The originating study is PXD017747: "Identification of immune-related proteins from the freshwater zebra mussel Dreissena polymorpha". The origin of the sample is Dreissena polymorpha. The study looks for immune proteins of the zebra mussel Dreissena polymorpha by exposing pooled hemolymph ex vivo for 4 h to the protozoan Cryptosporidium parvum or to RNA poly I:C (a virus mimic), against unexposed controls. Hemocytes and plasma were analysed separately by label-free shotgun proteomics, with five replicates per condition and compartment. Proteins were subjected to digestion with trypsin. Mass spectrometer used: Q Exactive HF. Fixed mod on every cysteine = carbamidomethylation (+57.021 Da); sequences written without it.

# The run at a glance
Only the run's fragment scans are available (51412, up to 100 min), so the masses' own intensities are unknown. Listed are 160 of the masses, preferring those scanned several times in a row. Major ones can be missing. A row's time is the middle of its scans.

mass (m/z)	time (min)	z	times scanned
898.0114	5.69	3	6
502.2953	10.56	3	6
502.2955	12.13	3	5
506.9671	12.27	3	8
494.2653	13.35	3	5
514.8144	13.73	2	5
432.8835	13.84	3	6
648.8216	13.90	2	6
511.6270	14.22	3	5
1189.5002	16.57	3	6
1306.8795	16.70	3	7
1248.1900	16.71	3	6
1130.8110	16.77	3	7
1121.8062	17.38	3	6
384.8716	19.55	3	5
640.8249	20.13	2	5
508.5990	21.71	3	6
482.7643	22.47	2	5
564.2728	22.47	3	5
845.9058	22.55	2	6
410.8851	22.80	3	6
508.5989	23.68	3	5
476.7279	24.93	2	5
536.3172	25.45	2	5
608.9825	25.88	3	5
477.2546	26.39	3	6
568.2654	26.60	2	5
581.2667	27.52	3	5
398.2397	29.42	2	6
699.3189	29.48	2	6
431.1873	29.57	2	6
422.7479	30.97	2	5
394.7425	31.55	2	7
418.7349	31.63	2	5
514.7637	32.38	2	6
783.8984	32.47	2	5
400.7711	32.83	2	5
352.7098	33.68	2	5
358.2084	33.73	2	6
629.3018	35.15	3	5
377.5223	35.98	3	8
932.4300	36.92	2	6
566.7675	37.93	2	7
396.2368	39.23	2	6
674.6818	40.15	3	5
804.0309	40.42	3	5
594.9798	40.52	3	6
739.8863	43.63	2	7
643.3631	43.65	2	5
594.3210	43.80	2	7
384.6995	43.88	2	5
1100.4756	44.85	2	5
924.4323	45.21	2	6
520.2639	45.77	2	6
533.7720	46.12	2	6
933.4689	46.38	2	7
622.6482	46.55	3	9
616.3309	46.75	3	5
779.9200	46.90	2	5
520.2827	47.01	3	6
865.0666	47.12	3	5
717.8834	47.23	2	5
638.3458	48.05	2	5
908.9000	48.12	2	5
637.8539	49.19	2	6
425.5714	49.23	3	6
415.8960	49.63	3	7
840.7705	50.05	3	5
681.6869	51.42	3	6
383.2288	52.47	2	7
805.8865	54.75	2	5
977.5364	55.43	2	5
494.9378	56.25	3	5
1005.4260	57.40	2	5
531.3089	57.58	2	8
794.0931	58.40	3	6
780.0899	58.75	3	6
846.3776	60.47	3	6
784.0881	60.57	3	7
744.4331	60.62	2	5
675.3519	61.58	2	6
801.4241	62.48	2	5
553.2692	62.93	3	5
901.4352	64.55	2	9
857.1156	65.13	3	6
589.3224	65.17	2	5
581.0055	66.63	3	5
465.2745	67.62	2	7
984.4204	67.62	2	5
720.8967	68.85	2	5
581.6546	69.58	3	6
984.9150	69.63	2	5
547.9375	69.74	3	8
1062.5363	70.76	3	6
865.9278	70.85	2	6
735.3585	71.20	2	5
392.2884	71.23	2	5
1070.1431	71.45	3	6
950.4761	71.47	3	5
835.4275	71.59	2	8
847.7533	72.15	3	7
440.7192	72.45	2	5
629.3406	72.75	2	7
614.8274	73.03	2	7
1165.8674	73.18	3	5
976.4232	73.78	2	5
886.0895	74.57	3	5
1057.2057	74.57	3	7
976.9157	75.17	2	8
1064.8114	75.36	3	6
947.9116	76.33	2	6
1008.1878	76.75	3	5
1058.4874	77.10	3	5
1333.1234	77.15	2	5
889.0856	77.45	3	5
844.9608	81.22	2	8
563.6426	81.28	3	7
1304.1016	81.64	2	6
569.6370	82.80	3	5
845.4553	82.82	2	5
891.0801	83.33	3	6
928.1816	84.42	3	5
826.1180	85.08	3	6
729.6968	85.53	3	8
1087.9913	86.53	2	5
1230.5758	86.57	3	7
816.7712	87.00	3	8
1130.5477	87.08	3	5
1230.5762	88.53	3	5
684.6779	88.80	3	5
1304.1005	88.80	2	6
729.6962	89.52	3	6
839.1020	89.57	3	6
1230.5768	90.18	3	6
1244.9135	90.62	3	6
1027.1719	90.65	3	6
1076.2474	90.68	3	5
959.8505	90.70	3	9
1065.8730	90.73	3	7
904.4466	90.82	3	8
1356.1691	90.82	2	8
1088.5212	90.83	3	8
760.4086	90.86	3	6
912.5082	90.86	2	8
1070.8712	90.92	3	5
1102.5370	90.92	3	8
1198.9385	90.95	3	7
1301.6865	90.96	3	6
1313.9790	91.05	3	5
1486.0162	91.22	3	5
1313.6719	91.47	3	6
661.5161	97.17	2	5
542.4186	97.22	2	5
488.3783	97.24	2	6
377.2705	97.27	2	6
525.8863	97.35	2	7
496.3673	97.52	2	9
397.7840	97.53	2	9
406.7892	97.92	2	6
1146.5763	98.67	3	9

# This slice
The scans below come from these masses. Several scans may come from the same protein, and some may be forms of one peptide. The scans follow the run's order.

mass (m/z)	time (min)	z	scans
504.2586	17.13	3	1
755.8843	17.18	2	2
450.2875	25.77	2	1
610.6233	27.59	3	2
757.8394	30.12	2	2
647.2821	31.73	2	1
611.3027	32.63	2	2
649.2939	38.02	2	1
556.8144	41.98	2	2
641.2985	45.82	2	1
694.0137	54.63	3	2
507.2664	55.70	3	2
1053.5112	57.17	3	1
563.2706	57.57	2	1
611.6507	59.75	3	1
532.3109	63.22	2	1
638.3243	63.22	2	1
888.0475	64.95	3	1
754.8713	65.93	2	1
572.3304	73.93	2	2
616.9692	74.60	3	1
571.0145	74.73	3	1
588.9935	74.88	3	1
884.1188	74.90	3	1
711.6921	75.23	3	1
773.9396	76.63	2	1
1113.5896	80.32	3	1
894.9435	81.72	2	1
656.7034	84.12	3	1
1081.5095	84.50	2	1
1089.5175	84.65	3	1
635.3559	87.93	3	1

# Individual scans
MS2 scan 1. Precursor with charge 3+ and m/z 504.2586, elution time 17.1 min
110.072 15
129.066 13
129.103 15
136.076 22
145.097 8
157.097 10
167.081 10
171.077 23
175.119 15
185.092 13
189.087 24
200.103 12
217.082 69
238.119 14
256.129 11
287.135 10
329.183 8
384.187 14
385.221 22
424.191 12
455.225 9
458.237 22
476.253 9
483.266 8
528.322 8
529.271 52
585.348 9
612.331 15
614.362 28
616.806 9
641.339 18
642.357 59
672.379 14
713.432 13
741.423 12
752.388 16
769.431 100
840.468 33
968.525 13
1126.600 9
Best candidate: TDAPSAQAPSGPQKR - confident, 99%
From: Tyrosine-protein kinase (DPMN_083913, A0A9D3Y9P6)
Fragment annotation:
mz,ion
175.119,y1
528.322,y4
585.348,y5
672.379,y6
769.431,y7
385.221,y7²⁺
840.468,y8
968.525,y9
1126.600,y11
612.331,y12²⁺
217.082,b2
476.253,y9-NH3²⁺
189.087,a2
157.097,internal PS-CO
167.081,internal PS-H2O
185.092,internal PS
200.103,internal AQ
238.119,internal APS-H2O
256.129,internal APS
287.135,internal SAQ
384.187,internal PSAQ
455.225,internal PSAQA

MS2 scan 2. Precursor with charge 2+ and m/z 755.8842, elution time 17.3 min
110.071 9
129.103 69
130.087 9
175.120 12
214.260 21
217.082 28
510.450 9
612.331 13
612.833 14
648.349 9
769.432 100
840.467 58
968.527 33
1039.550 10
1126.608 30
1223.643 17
Same neutral mass as scan 1, in a different charge state and at about the same time. Recurring here: scan 1's b2, y1, y7, y8, y9, y11 and y12²⁺.
Best candidate: TDAPSAQAPSGPQKR - confident, 99%
From: Tyrosine-protein kinase (DPMN_083913, A0A9D3Y9P6)
Fragment annotation:
mz,ion
175.120,y1
769.432,y7
840.467,y8
968.527,y9
1039.550,y10
1126.608,y11
1223.643,y12
612.331,y12²⁺
217.082,b2
612.833,y12²⁺ isotope

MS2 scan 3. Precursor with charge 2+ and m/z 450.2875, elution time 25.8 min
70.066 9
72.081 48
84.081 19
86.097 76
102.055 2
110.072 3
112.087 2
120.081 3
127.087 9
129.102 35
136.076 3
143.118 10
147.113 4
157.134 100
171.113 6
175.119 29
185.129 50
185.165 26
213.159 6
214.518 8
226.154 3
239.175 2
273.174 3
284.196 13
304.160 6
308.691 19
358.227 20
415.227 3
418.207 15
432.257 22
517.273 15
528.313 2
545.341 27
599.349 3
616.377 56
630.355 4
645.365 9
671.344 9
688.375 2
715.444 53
Best candidate: AIVALKER - confident, 99%
From: H15 domain-containing protein (DPMN_110414, A0A9D4KCB9)
Fragment annotation:
mz,ion
175.119,y1
304.160,y2
432.257,y3
545.341,y4
273.174,y4²⁺
616.377,y5
308.691,y5²⁺
715.444,y6
358.227,y6²⁺
185.129,b2
284.196,b3
415.227,y3-NH3
528.313,y4-NH3
599.349,y5-NH3
157.134,a2
143.118,internal VA-CO
171.113,internal VA
185.165,internal IV-CO
213.159,internal IV
72.081,immonium V
84.081,immonium K-NH3
86.097,immonium L/I
102.055,immonium E
112.087,immonium R-NH3

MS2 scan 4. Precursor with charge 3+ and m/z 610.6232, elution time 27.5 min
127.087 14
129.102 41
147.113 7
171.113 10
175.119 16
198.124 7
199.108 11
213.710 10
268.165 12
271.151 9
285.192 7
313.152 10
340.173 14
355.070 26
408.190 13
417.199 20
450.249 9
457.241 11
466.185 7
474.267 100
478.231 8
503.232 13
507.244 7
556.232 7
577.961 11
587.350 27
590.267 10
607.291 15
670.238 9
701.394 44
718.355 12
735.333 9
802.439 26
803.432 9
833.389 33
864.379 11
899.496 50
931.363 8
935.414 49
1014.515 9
Best candidate: RNS[Phospho]YSKDPTNLPTTR - fairly confident, 95%
From: Tyrosine-protein kinase (DPMN_083913, A0A9D3Y9P6)
Fragment annotation:
mz,ion
175.119,y1
474.267,y4
587.350,y5
701.394,y6
802.439,y7
899.496,y8
450.249,y8²⁺
1014.515,y9
271.151,b2
931.363,b7
466.185,b7²⁺
457.241,y4-NH3
340.173,b3-H3PO4
503.232,b4-H3PO4
590.267,b5-H3PO4
670.238,b5-H2O
718.355,b6-H3PO4
833.389,b7-H3PO4
417.199,b7-H3PO4²⁺
556.232,b9-H2O²⁺
577.961,precursor-H3PO4³⁺
171.113,internal PT-CO
199.108,internal PT
313.152,internal PTN

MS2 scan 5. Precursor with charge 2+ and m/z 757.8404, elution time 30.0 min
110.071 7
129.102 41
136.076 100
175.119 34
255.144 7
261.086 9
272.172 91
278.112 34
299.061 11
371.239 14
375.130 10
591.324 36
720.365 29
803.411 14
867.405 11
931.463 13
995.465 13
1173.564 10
Best candidate: YNNQQM[Oxidation]EGYVPR - confident, 99%
From: Tyrosine-protein kinase (DPMN_083913, A0A9D3Y9P6)
Fragment annotation:
mz,ion
175.119,y1
272.172,y2
371.239,y3
591.324,y5
720.365,y6
867.405,y7
995.465,y8
278.112,b2
255.144,y2-NH3
931.463,y8-CH4SO
1173.564,y10-CH4SO
261.086,b2-NH3
375.130,b3-NH3
136.076,immonium Y

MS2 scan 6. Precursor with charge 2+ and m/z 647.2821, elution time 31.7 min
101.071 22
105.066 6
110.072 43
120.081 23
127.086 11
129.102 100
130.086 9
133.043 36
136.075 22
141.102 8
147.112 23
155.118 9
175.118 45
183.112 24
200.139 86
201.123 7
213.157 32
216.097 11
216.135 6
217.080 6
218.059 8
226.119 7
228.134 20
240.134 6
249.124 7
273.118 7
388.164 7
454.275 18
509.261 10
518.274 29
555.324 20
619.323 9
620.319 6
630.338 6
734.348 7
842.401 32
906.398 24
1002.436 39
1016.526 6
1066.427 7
Best candidate: NLCGDDTPM[Oxidation]VR - confident, 99%
From: Phosphatase PP2A regulatory subunit A/Splicing factor 3B subunit 1-like HEAT repeat domain-containing protein (DPMN_058194, A0A9D4C1Q3)
Fragment annotation:
mz,ion
175.118,y1
518.274,y4
619.323,y5
734.348,y6
906.398,y8
1066.427,y9
228.134,b2
388.164,b3
454.275,y4-CH4SO
555.324,y5-CH4SO
842.401,y8-CH4SO
200.139,a2
133.043,immonium C(cam)

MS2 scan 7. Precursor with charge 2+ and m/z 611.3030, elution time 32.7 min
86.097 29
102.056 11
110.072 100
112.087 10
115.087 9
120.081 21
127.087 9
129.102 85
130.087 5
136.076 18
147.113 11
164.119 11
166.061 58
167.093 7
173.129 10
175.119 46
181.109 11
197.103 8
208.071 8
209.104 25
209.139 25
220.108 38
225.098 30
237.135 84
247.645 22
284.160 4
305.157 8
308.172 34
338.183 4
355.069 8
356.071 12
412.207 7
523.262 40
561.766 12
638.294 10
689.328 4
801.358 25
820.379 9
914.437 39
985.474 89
Best candidate: VHALYDYNAR - confident, 99%
From: Tyrosine-protein kinase (DPMN_083913, A0A9D3Y9P6)
Fragment annotation:
mz,ion
175.119,y1
523.262,y4
638.294,y5
801.358,y6
914.437,y7
985.474,y8
561.766,y9²⁺
237.135,b2
308.172,b3
209.139,a2
181.109,internal HA-CO
209.104,internal HA
86.097,immonium L/I
110.072,immonium H
112.087,immonium R-NH3
136.076,immonium Y

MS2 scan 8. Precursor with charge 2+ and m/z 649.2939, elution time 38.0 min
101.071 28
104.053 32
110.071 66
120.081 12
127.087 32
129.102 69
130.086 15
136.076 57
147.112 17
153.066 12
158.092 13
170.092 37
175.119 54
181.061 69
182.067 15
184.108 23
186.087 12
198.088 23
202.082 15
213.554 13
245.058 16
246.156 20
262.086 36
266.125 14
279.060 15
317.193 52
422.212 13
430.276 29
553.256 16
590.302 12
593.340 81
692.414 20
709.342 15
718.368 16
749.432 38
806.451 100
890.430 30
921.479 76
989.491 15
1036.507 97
Best candidate: NM[Oxidation]DDGGVYIAAR - confident, 99%
From: Tyrosine-protein kinase (DPMN_083913, A0A9D3Y9P6)
Fragment annotation:
mz,ion
175.119,y1
246.156,y2
317.193,y3
430.276,y4
593.340,y5
692.414,y6
749.432,y7
806.451,y8
921.479,y9
1036.507,y10
262.086,b2
158.092,y1-NH3
198.088,b2-CH4SO
245.058,b2-NH3
104.053,immonium M
136.076,immonium Y

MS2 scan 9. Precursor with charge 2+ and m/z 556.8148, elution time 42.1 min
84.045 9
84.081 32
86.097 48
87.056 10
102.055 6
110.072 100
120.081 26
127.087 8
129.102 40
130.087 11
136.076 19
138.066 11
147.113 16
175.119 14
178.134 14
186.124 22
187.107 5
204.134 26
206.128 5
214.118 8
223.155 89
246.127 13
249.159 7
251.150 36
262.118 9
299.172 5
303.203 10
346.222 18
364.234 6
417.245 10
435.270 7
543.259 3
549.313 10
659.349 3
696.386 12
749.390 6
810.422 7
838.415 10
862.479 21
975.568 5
Best candidate: HILANFNVGK - confident, 99%
From: H15 domain-containing protein (DPMN_110414, A0A9D4KCB9)
Fragment annotation:
mz,ion
147.113,y1
204.134,y2
303.203,y3
417.245,y4
749.390,y7
862.479,y8
975.568,y9
251.150,b2
364.234,b3
435.270,b4
549.313,b5
696.386,b6
810.422,b7
129.102,y1-H2O
130.087,y1-NH3
186.124,y2-H2O
187.107,y2-NH3
346.222,b3-H2O
223.155,a2
214.118,internal NV
262.118,internal NF
299.172,internal LAN
84.081,immonium K-NH3
86.097,immonium L/I
87.056,immonium N
110.072,immonium H
120.081,immonium F

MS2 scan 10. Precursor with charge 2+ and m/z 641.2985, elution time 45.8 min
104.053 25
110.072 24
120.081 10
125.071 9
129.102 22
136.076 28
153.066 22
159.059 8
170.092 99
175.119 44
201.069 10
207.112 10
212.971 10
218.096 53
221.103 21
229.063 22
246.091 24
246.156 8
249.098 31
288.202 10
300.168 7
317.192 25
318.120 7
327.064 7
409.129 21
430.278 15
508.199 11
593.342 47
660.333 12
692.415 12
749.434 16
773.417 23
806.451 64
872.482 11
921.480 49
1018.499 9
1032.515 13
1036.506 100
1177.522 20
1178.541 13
Compared with scan 8, this peptide measures about 15.99 Da lighter. Shared peaks include that scan's y3, y4, y5, y6, y7, y8, y9 and y10. Shifted by that mass: that scan's b2 to 246.091.
Best candidate: NMDDGGVYIAAR - confident, 99%
From: Tyrosine-protein kinase (DPMN_083913, A0A9D3Y9P6)
Fragment annotation:
mz,ion
175.119,y1
246.156,y2
317.192,y3
430.278,y4
593.342,y5
692.415,y6
749.434,y7
806.451,y8
921.480,y9
1036.506,y10
246.091,b2
300.168,y3-NH3
1018.499,y10-H2O
229.063,b2-NH3
218.096,a2
104.053,immonium M
136.076,immonium Y

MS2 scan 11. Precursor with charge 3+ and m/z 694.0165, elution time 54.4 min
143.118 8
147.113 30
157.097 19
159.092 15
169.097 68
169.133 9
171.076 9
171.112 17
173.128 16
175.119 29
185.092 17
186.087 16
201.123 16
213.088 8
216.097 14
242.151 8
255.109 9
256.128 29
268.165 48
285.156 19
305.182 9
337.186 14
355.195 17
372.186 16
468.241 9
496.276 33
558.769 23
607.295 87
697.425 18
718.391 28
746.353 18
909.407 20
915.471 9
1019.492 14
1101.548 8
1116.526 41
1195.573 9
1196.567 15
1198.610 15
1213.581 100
Best candidate: VGQSPAVLDPPDADHLYSAK - confident, 99%
From: DBC1/CARP1 catalytically inactive NUDIX hydrolase domain-containing protein (DPMN_025438, A0A9D4RBN5)
Fragment annotation:
mz,ion
147.113,y1
305.182,y3
468.241,y4
718.391,y6
1116.526,y10
558.769,y10²⁺
1213.581,y11
607.295,y11²⁺
157.097,b2
285.156,b3
372.186,b4
201.123,y2-NH3
1195.573,y11-H2O
1196.567,y11-NH3
143.118,internal AV-CO
169.097,internal PA
171.112,internal AV
185.092,internal SP
186.087,internal GQ
213.088,internal DP
216.097,internal QS
256.128,internal SPA
268.165,internal PAV
355.195,internal SPAV
496.276,internal PAVLD

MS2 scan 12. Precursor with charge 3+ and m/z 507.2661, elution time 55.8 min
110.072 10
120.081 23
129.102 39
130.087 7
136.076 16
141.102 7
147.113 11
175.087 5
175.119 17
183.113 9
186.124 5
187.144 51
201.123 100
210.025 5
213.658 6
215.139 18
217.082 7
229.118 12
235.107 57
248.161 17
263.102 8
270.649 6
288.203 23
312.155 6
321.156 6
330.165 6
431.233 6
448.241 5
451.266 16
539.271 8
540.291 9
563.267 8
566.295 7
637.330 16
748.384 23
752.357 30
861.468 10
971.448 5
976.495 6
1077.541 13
Best candidate: DLTLTDIGKDAETK - confident, 99%
From: Tyrosine-protein kinase (DPMN_083913, A0A9D3Y9P6)
Fragment annotation:
mz,ion
147.113,y1
248.161,y2
448.241,y4
563.267,y5
748.384,y7
861.468,y8
431.233,y8²⁺
976.495,y9
1077.541,y10
539.271,y10²⁺
229.118,b2
330.165,b3
129.102,y1-H2O
130.087,y1-NH3
637.330,y12-H2O²⁺
312.155,b3-H2O
201.123,a2

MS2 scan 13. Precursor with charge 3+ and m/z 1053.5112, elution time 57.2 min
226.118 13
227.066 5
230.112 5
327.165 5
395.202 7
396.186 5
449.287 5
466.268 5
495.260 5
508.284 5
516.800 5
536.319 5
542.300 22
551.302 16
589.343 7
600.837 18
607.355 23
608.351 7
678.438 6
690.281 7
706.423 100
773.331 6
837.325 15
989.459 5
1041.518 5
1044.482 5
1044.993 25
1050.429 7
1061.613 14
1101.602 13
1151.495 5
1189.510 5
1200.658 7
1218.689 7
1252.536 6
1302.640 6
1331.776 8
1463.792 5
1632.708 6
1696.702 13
Best candidate: VVIHSAVPQTSVLMSTQQTTNVM[Oxidation]HAGYDQ - tentative, 50%; else VVIHSAVPQTSVIMSTQQTTNVM[Oxidation]HAGYDQ - tentative, 50%
From: Uncharacterized protein (DPMN_116174, A0A9D4QUH1)
Fragment annotation, taking the likeliest candidate:
mz,ion
690.281,y6
837.325,y7
1050.429,y9
1151.495,y10
1252.536,y11
1696.702,y15
449.287,b4
536.319,b5
607.355,b6
706.423,b7
466.268,b9²⁺
516.800,b10²⁺
1218.689,b12
1331.776,b13
589.343,b6-H2O
508.284,b10-NH3²⁺
1101.602,b11-H2O
551.302,b11-H2O²⁺
1200.658,b12-H2O
600.837,b12-H2O²⁺
226.118,internal PQ
230.112,internal QT
327.165,internal PQT
395.202,internal HSAV

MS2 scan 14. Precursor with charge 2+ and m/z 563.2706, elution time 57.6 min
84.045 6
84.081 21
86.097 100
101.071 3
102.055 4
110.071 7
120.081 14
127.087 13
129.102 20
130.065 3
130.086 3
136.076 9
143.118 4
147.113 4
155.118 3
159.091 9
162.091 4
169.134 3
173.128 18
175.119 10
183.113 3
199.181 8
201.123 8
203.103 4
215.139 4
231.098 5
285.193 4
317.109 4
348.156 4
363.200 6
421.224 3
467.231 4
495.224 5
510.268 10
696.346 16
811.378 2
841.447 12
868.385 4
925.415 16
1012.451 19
Best candidate: LSGGDWFTSR - confident, 99%
From: Phosphatase PP2A regulatory subunit A/Splicing factor 3B subunit 1-like HEAT repeat domain-containing protein (DPMN_058194, A0A9D4C1Q3)
Fragment annotation:
mz,ion
175.119,y1
363.200,y3
510.268,y4
696.346,y5
811.378,y6
868.385,y7
925.415,y8
1012.451,y9
201.123,b2
183.113,b2-H2O
173.128,a2
317.109,internal SGGD
86.097,immonium L/I
120.081,immonium F
159.091,immonium W

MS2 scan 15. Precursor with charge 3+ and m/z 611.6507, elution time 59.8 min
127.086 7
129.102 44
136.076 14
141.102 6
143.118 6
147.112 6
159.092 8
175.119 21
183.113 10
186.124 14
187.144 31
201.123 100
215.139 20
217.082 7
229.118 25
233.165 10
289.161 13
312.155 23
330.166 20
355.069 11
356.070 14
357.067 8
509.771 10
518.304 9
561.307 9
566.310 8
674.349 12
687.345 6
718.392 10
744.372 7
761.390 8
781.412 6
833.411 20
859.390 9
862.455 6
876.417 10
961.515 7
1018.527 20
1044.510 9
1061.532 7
Best candidate: unknown

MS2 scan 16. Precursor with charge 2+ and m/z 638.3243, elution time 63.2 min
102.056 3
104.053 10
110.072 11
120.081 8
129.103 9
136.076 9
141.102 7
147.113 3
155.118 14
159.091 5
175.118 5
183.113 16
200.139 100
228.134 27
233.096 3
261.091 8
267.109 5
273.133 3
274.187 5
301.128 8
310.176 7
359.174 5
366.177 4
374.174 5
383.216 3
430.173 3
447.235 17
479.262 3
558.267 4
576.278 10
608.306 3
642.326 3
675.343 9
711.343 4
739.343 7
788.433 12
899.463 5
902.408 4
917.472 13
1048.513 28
Best candidate: NIMELVEHYK - confident, 99%
From: Tyrosine-protein kinase (DPMN_083913, A0A9D3Y9P6)
Fragment annotation:
mz,ion
147.113,y1
310.176,y2
447.235,y3
576.278,y4
675.343,y5
788.433,y6
917.472,y7
1048.513,y8
228.134,b2
359.174,b3
129.103,y1-H2O
558.267,y4-H2O
899.463,y7-H2O
200.139,a2
233.096,internal ME-CO
261.091,internal ME
267.109,internal EH
273.133,internal HY-CO
301.128,internal HY
366.177,internal VEH
374.174,internal IME
430.173,internal EHY
479.262,internal LVEH
102.056,immonium E
104.053,immonium M
110.072,immonium H
136.076,immonium Y

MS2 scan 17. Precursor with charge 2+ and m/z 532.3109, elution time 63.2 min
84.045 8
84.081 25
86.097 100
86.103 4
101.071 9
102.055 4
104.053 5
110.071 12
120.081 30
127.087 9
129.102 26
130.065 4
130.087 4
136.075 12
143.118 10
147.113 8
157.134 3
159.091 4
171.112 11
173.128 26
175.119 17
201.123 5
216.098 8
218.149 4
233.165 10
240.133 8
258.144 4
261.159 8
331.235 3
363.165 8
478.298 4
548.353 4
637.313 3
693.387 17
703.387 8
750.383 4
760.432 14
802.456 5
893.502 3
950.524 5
Best candidate: LGSISQFLAK - confident, 99%
From: RNA helicase (DPMN_179604, A0A9D4EGF5)
Fragment annotation:
mz,ion
147.113,y1
218.149,y2
331.235,y3
478.298,y4
693.387,y6
893.502,y8
950.524,y9
171.112,b2
258.144,b3
129.102,y1-H2O
130.087,y1-NH3
201.123,y2-NH3
240.133,b3-H2O
143.118,a2
216.098,internal SQ
233.165,internal FL-CO
261.159,internal FL
363.165,internal SQF
84.045,immonium Q-NH3
84.081,immonium K-NH3
86.097,immonium L/I
101.071,immonium Q
120.081,immonium F

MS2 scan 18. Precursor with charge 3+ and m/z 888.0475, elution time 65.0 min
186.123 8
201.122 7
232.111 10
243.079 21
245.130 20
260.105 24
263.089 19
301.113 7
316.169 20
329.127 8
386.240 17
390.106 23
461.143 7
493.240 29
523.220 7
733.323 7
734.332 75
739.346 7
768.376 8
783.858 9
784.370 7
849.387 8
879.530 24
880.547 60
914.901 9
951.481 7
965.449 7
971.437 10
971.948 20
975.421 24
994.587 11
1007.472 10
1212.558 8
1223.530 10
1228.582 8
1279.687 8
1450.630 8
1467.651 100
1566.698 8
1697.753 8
Best candidate: VCCNDALMMVPFSERDQDSCVK isolated at M+1 - fairly confident, 90%
From: Uncharacterized protein (DPMN_116174, A0A9D4QUH1)
Fragment annotation:
mz,ion
493.240,y4
1007.472,y8
1223.530,y10
1467.651,y12
734.332,y12²⁺
1566.698,y13
783.858,y13²⁺
1697.753,y14
849.387,y14²⁺
914.901,y15²⁺
971.437,y16²⁺
260.105,b2
1450.630,y12-NH3
232.111,a2
245.130,internal LM
263.089,internal MM
301.113,internal NDA
316.169,internal ALM
390.106,internal CND
461.143,internal CNDA

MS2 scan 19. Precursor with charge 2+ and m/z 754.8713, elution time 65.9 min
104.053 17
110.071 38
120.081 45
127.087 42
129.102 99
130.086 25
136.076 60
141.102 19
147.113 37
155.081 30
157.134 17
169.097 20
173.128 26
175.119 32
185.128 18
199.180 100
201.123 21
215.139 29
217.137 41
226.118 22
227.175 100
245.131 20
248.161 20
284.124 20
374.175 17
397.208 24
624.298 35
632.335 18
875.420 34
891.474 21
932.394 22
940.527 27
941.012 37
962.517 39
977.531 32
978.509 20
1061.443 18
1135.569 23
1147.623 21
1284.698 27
Best candidate: MLEFINEGETVAR - fairly confident, 90%
From: GYF domain-containing protein (DPMN_000703, A0A9D4MK93)
Fragment annotation:
mz,ion
175.119,y1
632.335,y6
875.420,y8
1135.569,y10
245.131,b2
374.175,b3
624.298,y11-NH3²⁺
217.137,a2
104.053,immonium M
120.081,immonium F

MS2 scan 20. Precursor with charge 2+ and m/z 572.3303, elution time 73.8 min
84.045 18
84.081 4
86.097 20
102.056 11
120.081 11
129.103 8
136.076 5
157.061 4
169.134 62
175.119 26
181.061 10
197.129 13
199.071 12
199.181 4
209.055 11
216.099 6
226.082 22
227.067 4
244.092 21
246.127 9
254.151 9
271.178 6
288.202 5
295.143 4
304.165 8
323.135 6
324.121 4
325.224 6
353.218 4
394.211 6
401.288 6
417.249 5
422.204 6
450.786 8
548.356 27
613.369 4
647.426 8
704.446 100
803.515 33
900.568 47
Best candidate: ENPVGVFLIR - confident, 99%
From: Tyrosine-protein kinase (DPMN_083913, A0A9D3Y9P6)
Fragment annotation:
mz,ion
175.119,y1
288.202,y2
401.288,y3
548.356,y4
647.426,y5
704.446,y6
803.515,y7
900.568,y8
450.786,y8²⁺
244.092,b2
271.178,y2-NH3
226.082,b2-H2O
227.067,b2-NH3
323.135,b3-H2O
324.121,b3-NH3
422.204,b4-H2O
102.056,a1
216.099,a2
169.134,internal PV-CO
197.129,internal PV
254.151,internal PVG
304.165,internal GVF
353.218,internal PVGV
417.249,internal GVFL
613.369,internal PVGVFL
84.045,immonium E-H2O
86.097,immonium L/I
120.081,immonium F

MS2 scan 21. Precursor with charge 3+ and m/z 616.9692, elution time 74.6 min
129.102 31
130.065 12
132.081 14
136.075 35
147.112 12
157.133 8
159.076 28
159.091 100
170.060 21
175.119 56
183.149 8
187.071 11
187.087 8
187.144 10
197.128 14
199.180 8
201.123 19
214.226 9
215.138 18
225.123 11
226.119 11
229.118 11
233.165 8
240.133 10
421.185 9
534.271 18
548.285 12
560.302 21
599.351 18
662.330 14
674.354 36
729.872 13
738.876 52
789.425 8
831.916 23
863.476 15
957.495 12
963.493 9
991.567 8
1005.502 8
Best candidate: DAWEIDRSTLQLMDR - confident, 99%
From: Tyrosine-protein kinase (DPMN_083913, A0A9D3Y9P6)
Fragment annotation:
mz,ion
175.119,y1
421.185,y3
534.271,y4
662.330,y5
963.493,y8
560.302,y9²⁺
674.354,y11²⁺
738.876,y12²⁺
831.916,y13²⁺
187.071,b2
729.872,y12-H2O²⁺
159.076,a2
187.144,internal TL-CO
197.128,internal TL-H2O
201.123,internal ID-CO
215.138,internal TL
229.118,internal ID
159.091,immonium W

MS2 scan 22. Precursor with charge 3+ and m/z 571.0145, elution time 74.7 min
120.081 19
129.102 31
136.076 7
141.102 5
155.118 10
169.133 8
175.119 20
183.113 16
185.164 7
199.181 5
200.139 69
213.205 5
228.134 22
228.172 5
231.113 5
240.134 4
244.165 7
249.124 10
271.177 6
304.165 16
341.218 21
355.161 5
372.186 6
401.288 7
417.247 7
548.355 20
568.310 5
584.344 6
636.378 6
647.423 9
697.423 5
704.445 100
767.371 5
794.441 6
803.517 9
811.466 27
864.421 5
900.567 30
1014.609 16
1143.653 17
Compared with scan 20, the neutral mass is about 567.38 Da heavier. Shared peaks include that scan's y1, y3, y4, y5, y6, y7 and y8. Shifted by that mass: that scan's b2 to 811.466 (b7 here).
Best candidate: NLLVKENPVGVFLIR - confident, 99%
From: Tyrosine-protein kinase (DPMN_083913, A0A9D3Y9P6)
Fragment annotation:
mz,ion
175.119,y1
401.288,y3
548.355,y4
647.423,y5
704.445,y6
803.517,y7
900.567,y8
1014.609,y9
1143.653,y10
636.378,y11²⁺
228.134,b2
341.218,b3
697.423,b6
811.466,b7
271.177,y2-NH3
794.441,b7-NH3
200.139,a2
228.172,internal VK
304.165,internal GVF
372.186,internal KEN
417.247,internal GVFL
120.081,immonium F

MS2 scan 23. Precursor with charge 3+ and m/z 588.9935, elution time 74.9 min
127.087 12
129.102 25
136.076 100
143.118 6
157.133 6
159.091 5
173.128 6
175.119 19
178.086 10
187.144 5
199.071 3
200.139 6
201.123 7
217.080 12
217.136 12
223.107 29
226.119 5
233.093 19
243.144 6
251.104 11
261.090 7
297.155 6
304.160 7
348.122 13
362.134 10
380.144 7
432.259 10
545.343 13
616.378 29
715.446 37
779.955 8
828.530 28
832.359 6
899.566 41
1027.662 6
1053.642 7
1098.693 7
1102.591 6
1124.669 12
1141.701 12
Relative to scan 3, this peptide measures about 865.40 Da heavier. The peaks in common include that scan's y1, y2, y3, y4, y5 and y6.
Best candidate: YSEMIAK[Carbamyl]AIVALKER - leaning, 75%; else something unlisted - doubtful, 25%
From: H15 domain-containing protein (DPMN_110414, A0A9D4KCB9), if the peptide is right
Fragment annotation:
mz,ion
175.119,y1
304.160,y2
432.259,y3
545.343,y4
616.378,y5
715.446,y6
828.530,y7
899.566,y8
1141.701,y10
251.104,b2
380.144,b3
1053.642,y9-NH3
1124.669,y10-NH3
233.093,b2-H2O
362.134,b3-H2O
223.107,a2
199.071,internal SE-H2O
217.080,internal SE
243.144,internal AK[Carbamyl]
261.090,internal EM
348.122,internal SEM
136.076,immonium Y

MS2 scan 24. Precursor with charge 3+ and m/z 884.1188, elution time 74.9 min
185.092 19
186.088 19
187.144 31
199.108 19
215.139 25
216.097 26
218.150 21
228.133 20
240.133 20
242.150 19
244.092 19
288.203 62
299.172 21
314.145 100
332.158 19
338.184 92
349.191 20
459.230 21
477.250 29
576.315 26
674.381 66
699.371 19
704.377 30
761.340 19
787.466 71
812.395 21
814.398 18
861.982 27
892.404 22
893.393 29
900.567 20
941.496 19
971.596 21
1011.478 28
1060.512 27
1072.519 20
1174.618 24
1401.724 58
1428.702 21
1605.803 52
Best candidate: NAQLAGSDSSLGFWDEAIISSGPAKK isolated at M+1 - fairly confident, 90%
From: GYF domain-containing protein (DPMN_120162, A0A9D4GJW4)
Fragment annotation:
mz,ion
674.381,y7
787.466,y8
900.567,y9
971.596,y10
1401.724,y13
1605.803,y15
186.088,b2
314.145,b3
242.150,y5-NH3²⁺
216.097,internal AGS

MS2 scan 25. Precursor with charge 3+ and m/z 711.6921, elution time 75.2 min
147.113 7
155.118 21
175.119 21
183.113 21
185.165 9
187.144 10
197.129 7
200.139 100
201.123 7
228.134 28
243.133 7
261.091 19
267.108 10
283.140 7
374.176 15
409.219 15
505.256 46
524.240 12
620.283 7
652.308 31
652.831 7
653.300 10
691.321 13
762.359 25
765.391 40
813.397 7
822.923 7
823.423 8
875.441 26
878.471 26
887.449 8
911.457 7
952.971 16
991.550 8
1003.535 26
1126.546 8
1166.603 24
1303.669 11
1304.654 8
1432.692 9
Best candidate: NIMELVEHYKLAADGLCR isolated at M+1 - confident, 99%
From: Tyrosine-protein kinase (DPMN_083913, A0A9D3Y9P6)
Fragment annotation:
mz,ion
175.119,y1
505.256,y4
620.283,y5
691.321,y6
762.359,y7
875.441,y8
1003.535,y9
1166.603,y10
1303.669,y11
1432.692,y12
822.923,y14²⁺
887.449,y15²⁺
952.971,y16²⁺
228.134,b2
200.139,a2
243.133,internal EL
261.091,internal ME
267.108,internal EH
374.176,internal IME
823.423,y14²⁺ isotope

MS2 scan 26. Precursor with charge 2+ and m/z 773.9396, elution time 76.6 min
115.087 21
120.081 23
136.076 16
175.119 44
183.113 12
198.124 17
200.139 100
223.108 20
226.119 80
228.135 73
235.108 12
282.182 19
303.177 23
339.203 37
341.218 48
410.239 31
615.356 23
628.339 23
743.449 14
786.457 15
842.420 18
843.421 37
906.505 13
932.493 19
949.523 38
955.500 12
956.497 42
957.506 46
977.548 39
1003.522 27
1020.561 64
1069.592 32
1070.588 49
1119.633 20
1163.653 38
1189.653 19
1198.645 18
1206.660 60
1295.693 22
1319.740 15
Best candidate: no reliable match

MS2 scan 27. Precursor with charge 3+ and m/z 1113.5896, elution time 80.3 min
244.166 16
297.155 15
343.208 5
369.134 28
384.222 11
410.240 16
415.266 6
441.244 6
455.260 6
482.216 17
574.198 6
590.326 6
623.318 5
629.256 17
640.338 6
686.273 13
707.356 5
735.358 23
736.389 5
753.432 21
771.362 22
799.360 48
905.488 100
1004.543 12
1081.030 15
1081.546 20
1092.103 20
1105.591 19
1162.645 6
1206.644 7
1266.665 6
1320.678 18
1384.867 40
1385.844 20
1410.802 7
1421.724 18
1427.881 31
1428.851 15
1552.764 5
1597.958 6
Best candidate: ALQAAGQIPQAIPMPTTNITNTTVPFAGSAISR isolated at M+1 - leaning, 70%; else ALQAAGQIPQAIPMPTTN[Deamidated]ITNTTVPFAGSAISR - doubtful, 15%
From: Splicing factor U2AF subunit (DPMN_024274, A0A9D4RC58)
Fragment annotation, taking the likeliest candidate:
mz,ion
590.326,y6
905.488,y9
1004.543,y10
1105.591,y11
1206.644,y12
1320.678,y13
1421.724,y14
384.222,b4
455.260,b5
640.338,b7
753.432,b8
1162.645,b12
623.318,b7-NH3
736.389,b8-NH3
297.155,internal PQA
410.240,internal IPQA

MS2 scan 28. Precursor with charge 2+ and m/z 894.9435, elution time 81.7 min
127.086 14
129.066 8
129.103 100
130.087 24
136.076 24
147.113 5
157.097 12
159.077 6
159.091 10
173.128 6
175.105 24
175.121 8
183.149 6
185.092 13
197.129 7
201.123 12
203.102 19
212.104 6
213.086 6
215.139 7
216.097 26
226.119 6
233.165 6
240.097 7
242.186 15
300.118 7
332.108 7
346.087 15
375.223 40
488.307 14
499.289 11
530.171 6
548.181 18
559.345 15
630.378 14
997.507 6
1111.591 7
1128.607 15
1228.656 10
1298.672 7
Best candidate: TTDDDIEQQLAALKDL - fairly confident, 90%
From: Charged multivesicular body protein 2b (DPMN_053972, A0A9D4CNN0)
Fragment annotation:
mz,ion
375.223,y3
488.307,y4
559.345,y5
630.378,y6
203.102,b2
548.181,b5
1111.591,y10-NH3
185.092,b2-H2O
300.118,b3-H2O
530.171,b5-H2O
175.105,a2
332.108,internal TDD
346.087,internal DDD

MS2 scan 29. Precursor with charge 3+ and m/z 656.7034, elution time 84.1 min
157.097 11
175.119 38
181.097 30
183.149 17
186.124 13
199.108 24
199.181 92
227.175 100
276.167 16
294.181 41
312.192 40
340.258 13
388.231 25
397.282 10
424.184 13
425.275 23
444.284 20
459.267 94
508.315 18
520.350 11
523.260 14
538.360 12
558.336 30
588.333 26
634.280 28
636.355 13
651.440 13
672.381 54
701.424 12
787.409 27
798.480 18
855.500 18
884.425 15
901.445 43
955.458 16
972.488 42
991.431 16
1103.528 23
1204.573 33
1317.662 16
Best candidate: LLLPTILTMANDNVANVR - confident, 99%
From: Phosphatase PP2A regulatory subunit A/Splicing factor 3B subunit 1-like HEAT repeat domain-containing protein (DPMN_058194, A0A9D4C1Q3)
Fragment annotation:
mz,ion
175.119,y1
388.231,y3
459.267,y4
558.336,y5
672.381,y6
787.409,y7
901.445,y8
972.488,y9
1103.528,y10
1204.573,y11
1317.662,y12
227.175,b2
340.258,b3
538.360,b5
651.440,b6
884.425,y8-NH3
955.458,y9-NH3
520.350,b5-H2O
199.181,a2
181.097,internal PT-H2O
199.108,internal PT
294.181,internal LPT-H2O
312.192,internal LPT
425.275,internal LLPT

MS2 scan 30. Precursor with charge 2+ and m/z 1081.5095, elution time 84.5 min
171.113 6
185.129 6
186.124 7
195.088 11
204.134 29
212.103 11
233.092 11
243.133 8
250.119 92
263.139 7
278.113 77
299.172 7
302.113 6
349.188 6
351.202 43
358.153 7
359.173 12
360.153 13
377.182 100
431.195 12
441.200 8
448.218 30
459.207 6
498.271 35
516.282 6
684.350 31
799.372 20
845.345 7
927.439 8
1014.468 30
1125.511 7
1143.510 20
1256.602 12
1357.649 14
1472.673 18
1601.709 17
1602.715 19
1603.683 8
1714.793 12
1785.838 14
Best candidate: NYVALEDTLESQDWFFGK - confident, 99%
From: Tyrosine-protein kinase (DPMN_083913, A0A9D3Y9P6)
Fragment annotation:
mz,ion
204.134,y2
351.202,y3
498.271,y4
684.350,y5
799.372,y6
927.439,y7
1014.468,y8
1143.510,y9
1256.602,y10
1357.649,y11
1472.673,y12
1601.709,y13
1714.793,y14
1785.838,y15
278.113,b2
377.182,b3
448.218,b4
186.124,y2-H2O
359.173,b3-H2O
360.153,b3-NH3
431.195,b4-NH3
250.119,a2
349.188,a3
171.113,internal VA
185.129,internal AL
243.133,internal LE
263.139,internal YV
302.113,internal DW
459.207,internal LEDT
1602.715,y13 isotope

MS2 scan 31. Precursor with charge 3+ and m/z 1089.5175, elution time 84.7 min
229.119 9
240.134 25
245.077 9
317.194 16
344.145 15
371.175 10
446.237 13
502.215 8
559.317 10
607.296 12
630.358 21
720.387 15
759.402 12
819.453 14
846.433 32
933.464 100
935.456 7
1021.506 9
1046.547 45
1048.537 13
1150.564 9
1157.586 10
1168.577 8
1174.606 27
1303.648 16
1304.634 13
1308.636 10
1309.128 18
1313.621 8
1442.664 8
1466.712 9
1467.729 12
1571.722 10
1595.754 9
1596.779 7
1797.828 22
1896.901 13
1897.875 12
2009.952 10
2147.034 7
Best candidate: unknown

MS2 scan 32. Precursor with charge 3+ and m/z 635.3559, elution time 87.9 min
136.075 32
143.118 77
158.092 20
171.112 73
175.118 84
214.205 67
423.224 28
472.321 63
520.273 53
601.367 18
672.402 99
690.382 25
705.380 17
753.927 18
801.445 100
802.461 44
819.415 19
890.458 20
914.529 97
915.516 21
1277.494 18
Best candidate: AVEPPPIDAVIEAEALLR isolated at M+1 - confident, 99%
From: RNA helicase (DPMN_179604, A0A9D4EGF5)
Fragment annotation:
mz,ion
175.118,y1
472.321,y4
601.367,y5
672.402,y6
801.445,y7
914.529,y8
753.927,y14²⁺
802.461,y15²⁺
171.112,b2
819.415,b8
890.458,b9
158.092,y1-NH3
143.118,a2
423.224,internal VEPP
520.273,internal PPPID

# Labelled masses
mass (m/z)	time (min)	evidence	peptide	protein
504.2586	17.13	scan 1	TDAPSAQAPSGPQKR	Tyrosine-protein kinase (A0A9D3Y9P6)
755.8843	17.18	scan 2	TDAPSAQAPSGPQKR	Tyrosine-protein kinase (A0A9D3Y9P6)
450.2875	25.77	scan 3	AIVALKER	H15 domain-containing protein (A0A9D4KCB9)
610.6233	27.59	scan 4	RNS[Phospho]YSKDPTNLPTTR	Tyrosine-protein kinase (A0A9D3Y9P6)
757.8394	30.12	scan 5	YNNQQM[Oxidation]EGYVPR	Tyrosine-protein kinase (A0A9D3Y9P6)
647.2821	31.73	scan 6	NLCGDDTPM[Oxidation]VR	Phosphatase PP2A regulatory subunit A/Splicing factor 3B subunit 1-like HEAT repeat domain-containing protein (A0A9D4C1Q3)
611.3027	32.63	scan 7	VHALYDYNAR	Tyrosine-protein kinase (A0A9D3Y9P6)
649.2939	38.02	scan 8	NM[Oxidation]DDGGVYIAAR	Tyrosine-protein kinase (A0A9D3Y9P6)
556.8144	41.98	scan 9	HILANFNVGK	H15 domain-containing protein (A0A9D4KCB9)
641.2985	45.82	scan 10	NMDDGGVYIAAR	Tyrosine-protein kinase (A0A9D3Y9P6)
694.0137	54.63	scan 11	VGQSPAVLDPPDADHLYSAK	DBC1/CARP1 catalytically inactive NUDIX hydrolase domain-containing protein (A0A9D4RBN5)
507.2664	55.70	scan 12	DLTLTDIGKDAETK	Tyrosine-protein kinase (A0A9D3Y9P6)
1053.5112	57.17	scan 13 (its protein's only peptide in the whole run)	VVIHSAVPQTSVLMSTQQTTNVM[Oxidation]HAGYDQ (I or L uncertain)	Uncharacterized protein (A0A9D4QUH1) (rests on one peptide)
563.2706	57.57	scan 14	LSGGDWFTSR	Phosphatase PP2A regulatory subunit A/Splicing factor 3B subunit 1-like HEAT repeat domain-containing protein (A0A9D4C1Q3)
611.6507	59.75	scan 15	unlabelled	-
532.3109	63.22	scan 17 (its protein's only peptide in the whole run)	LGSISQFLAK	RNA helicase (A0A9D4EGF5) (rests on one peptide)
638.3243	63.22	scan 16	NIMELVEHYK	Tyrosine-protein kinase (A0A9D3Y9P6)
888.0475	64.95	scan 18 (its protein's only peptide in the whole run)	VCCNDALMMVPFSERDQDSCVK isolated at M+1	Uncharacterized protein (A0A9D4QUH1) (rests on one peptide)
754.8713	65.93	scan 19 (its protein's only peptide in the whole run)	MLEFINEGETVAR	GYF domain-containing protein (A0A9D4MK93) (rests on one peptide)
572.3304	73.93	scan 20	ENPVGVFLIR	Tyrosine-protein kinase (A0A9D3Y9P6)
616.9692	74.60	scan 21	DAWEIDRSTLQLMDR	Tyrosine-protein kinase (A0A9D3Y9P6)
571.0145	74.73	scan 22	NLLVKENPVGVFLIR	Tyrosine-protein kinase (A0A9D3Y9P6)
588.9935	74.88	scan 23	YSEMIAK[Carbamyl]AIVALKER (uncertain)	H15 domain-containing protein (A0A9D4KCB9), if the peptide is right
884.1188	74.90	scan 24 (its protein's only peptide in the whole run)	NAQLAGSDSSLGFWDEAIISSGPAKK isolated at M+1	GYF domain-containing protein (A0A9D4GJW4) (rests on one peptide)
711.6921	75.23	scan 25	NIMELVEHYKLAADGLCR isolated at M+1	Tyrosine-protein kinase (A0A9D3Y9P6)
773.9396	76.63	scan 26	unlabelled	-
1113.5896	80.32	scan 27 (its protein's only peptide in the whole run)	ALQAAGQIPQAIPMPTTNITNTTVPFAGSAISR isolated at M+1 (uncertain)	Splicing factor U2AF subunit (A0A9D4RC58) (rests on one peptide)
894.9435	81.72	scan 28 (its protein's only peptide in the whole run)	TTDDDIEQQLAALKDL	Charged multivesicular body protein 2b (A0A9D4CNN0) (rests on one peptide)
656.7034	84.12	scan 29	LLLPTILTMANDNVANVR	Phosphatase PP2A regulatory subunit A/Splicing factor 3B subunit 1-like HEAT repeat domain-containing protein (A0A9D4C1Q3)
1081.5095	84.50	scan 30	NYVALEDTLESQDWFFGK	Tyrosine-protein kinase (A0A9D3Y9P6)
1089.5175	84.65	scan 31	unlabelled	-
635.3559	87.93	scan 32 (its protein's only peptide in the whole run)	AVEPPPIDAVIEAEALLR isolated at M+1	RNA helicase (A0A9D4EGF5) (rests on one peptide)

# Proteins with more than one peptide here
- Scans 1, 2, 4, 5, 7, 8, 10, 12, 16, 20, 21, 22, 25 and 30: 12 peptides of Tyrosine-protein kinase (DPMN_083913, A0A9D3Y9P6). These scans cover residues 10-23, 27-66, 101-130, 139-153, 186-197, 202-219 and 241-255 of its 486 residues.
- Scans 3 and 9: 2 peptides of H15 domain-containing protein (DPMN_110414, A0A9D4KCB9). These scans cover residues 35-42 and 53-62 of its 192 residues. Scan 23 may belong here too.
- Scans 6, 14 and 29: 3 peptides of Phosphatase PP2A regulatory subunit A/Splicing factor 3B subunit 1-like HEAT repeat domain-containing protein (DPMN_058194, A0A9D4C1Q3). These scans cover residues 177-186, 214-224 and 562-579 of its 631 residues.
- Scans 13 and 18: 2 peptides of Uncharacterized protein (DPMN_116174, A0A9D4QUH1). These scans cover residues 61-82 and 126-154 of its 154 residues.
- Scans 17 and 32: 2 peptides of RNA helicase (DPMN_179604, A0A9D4EGF5). These scans cover residues 803-830 of its 1229 residues.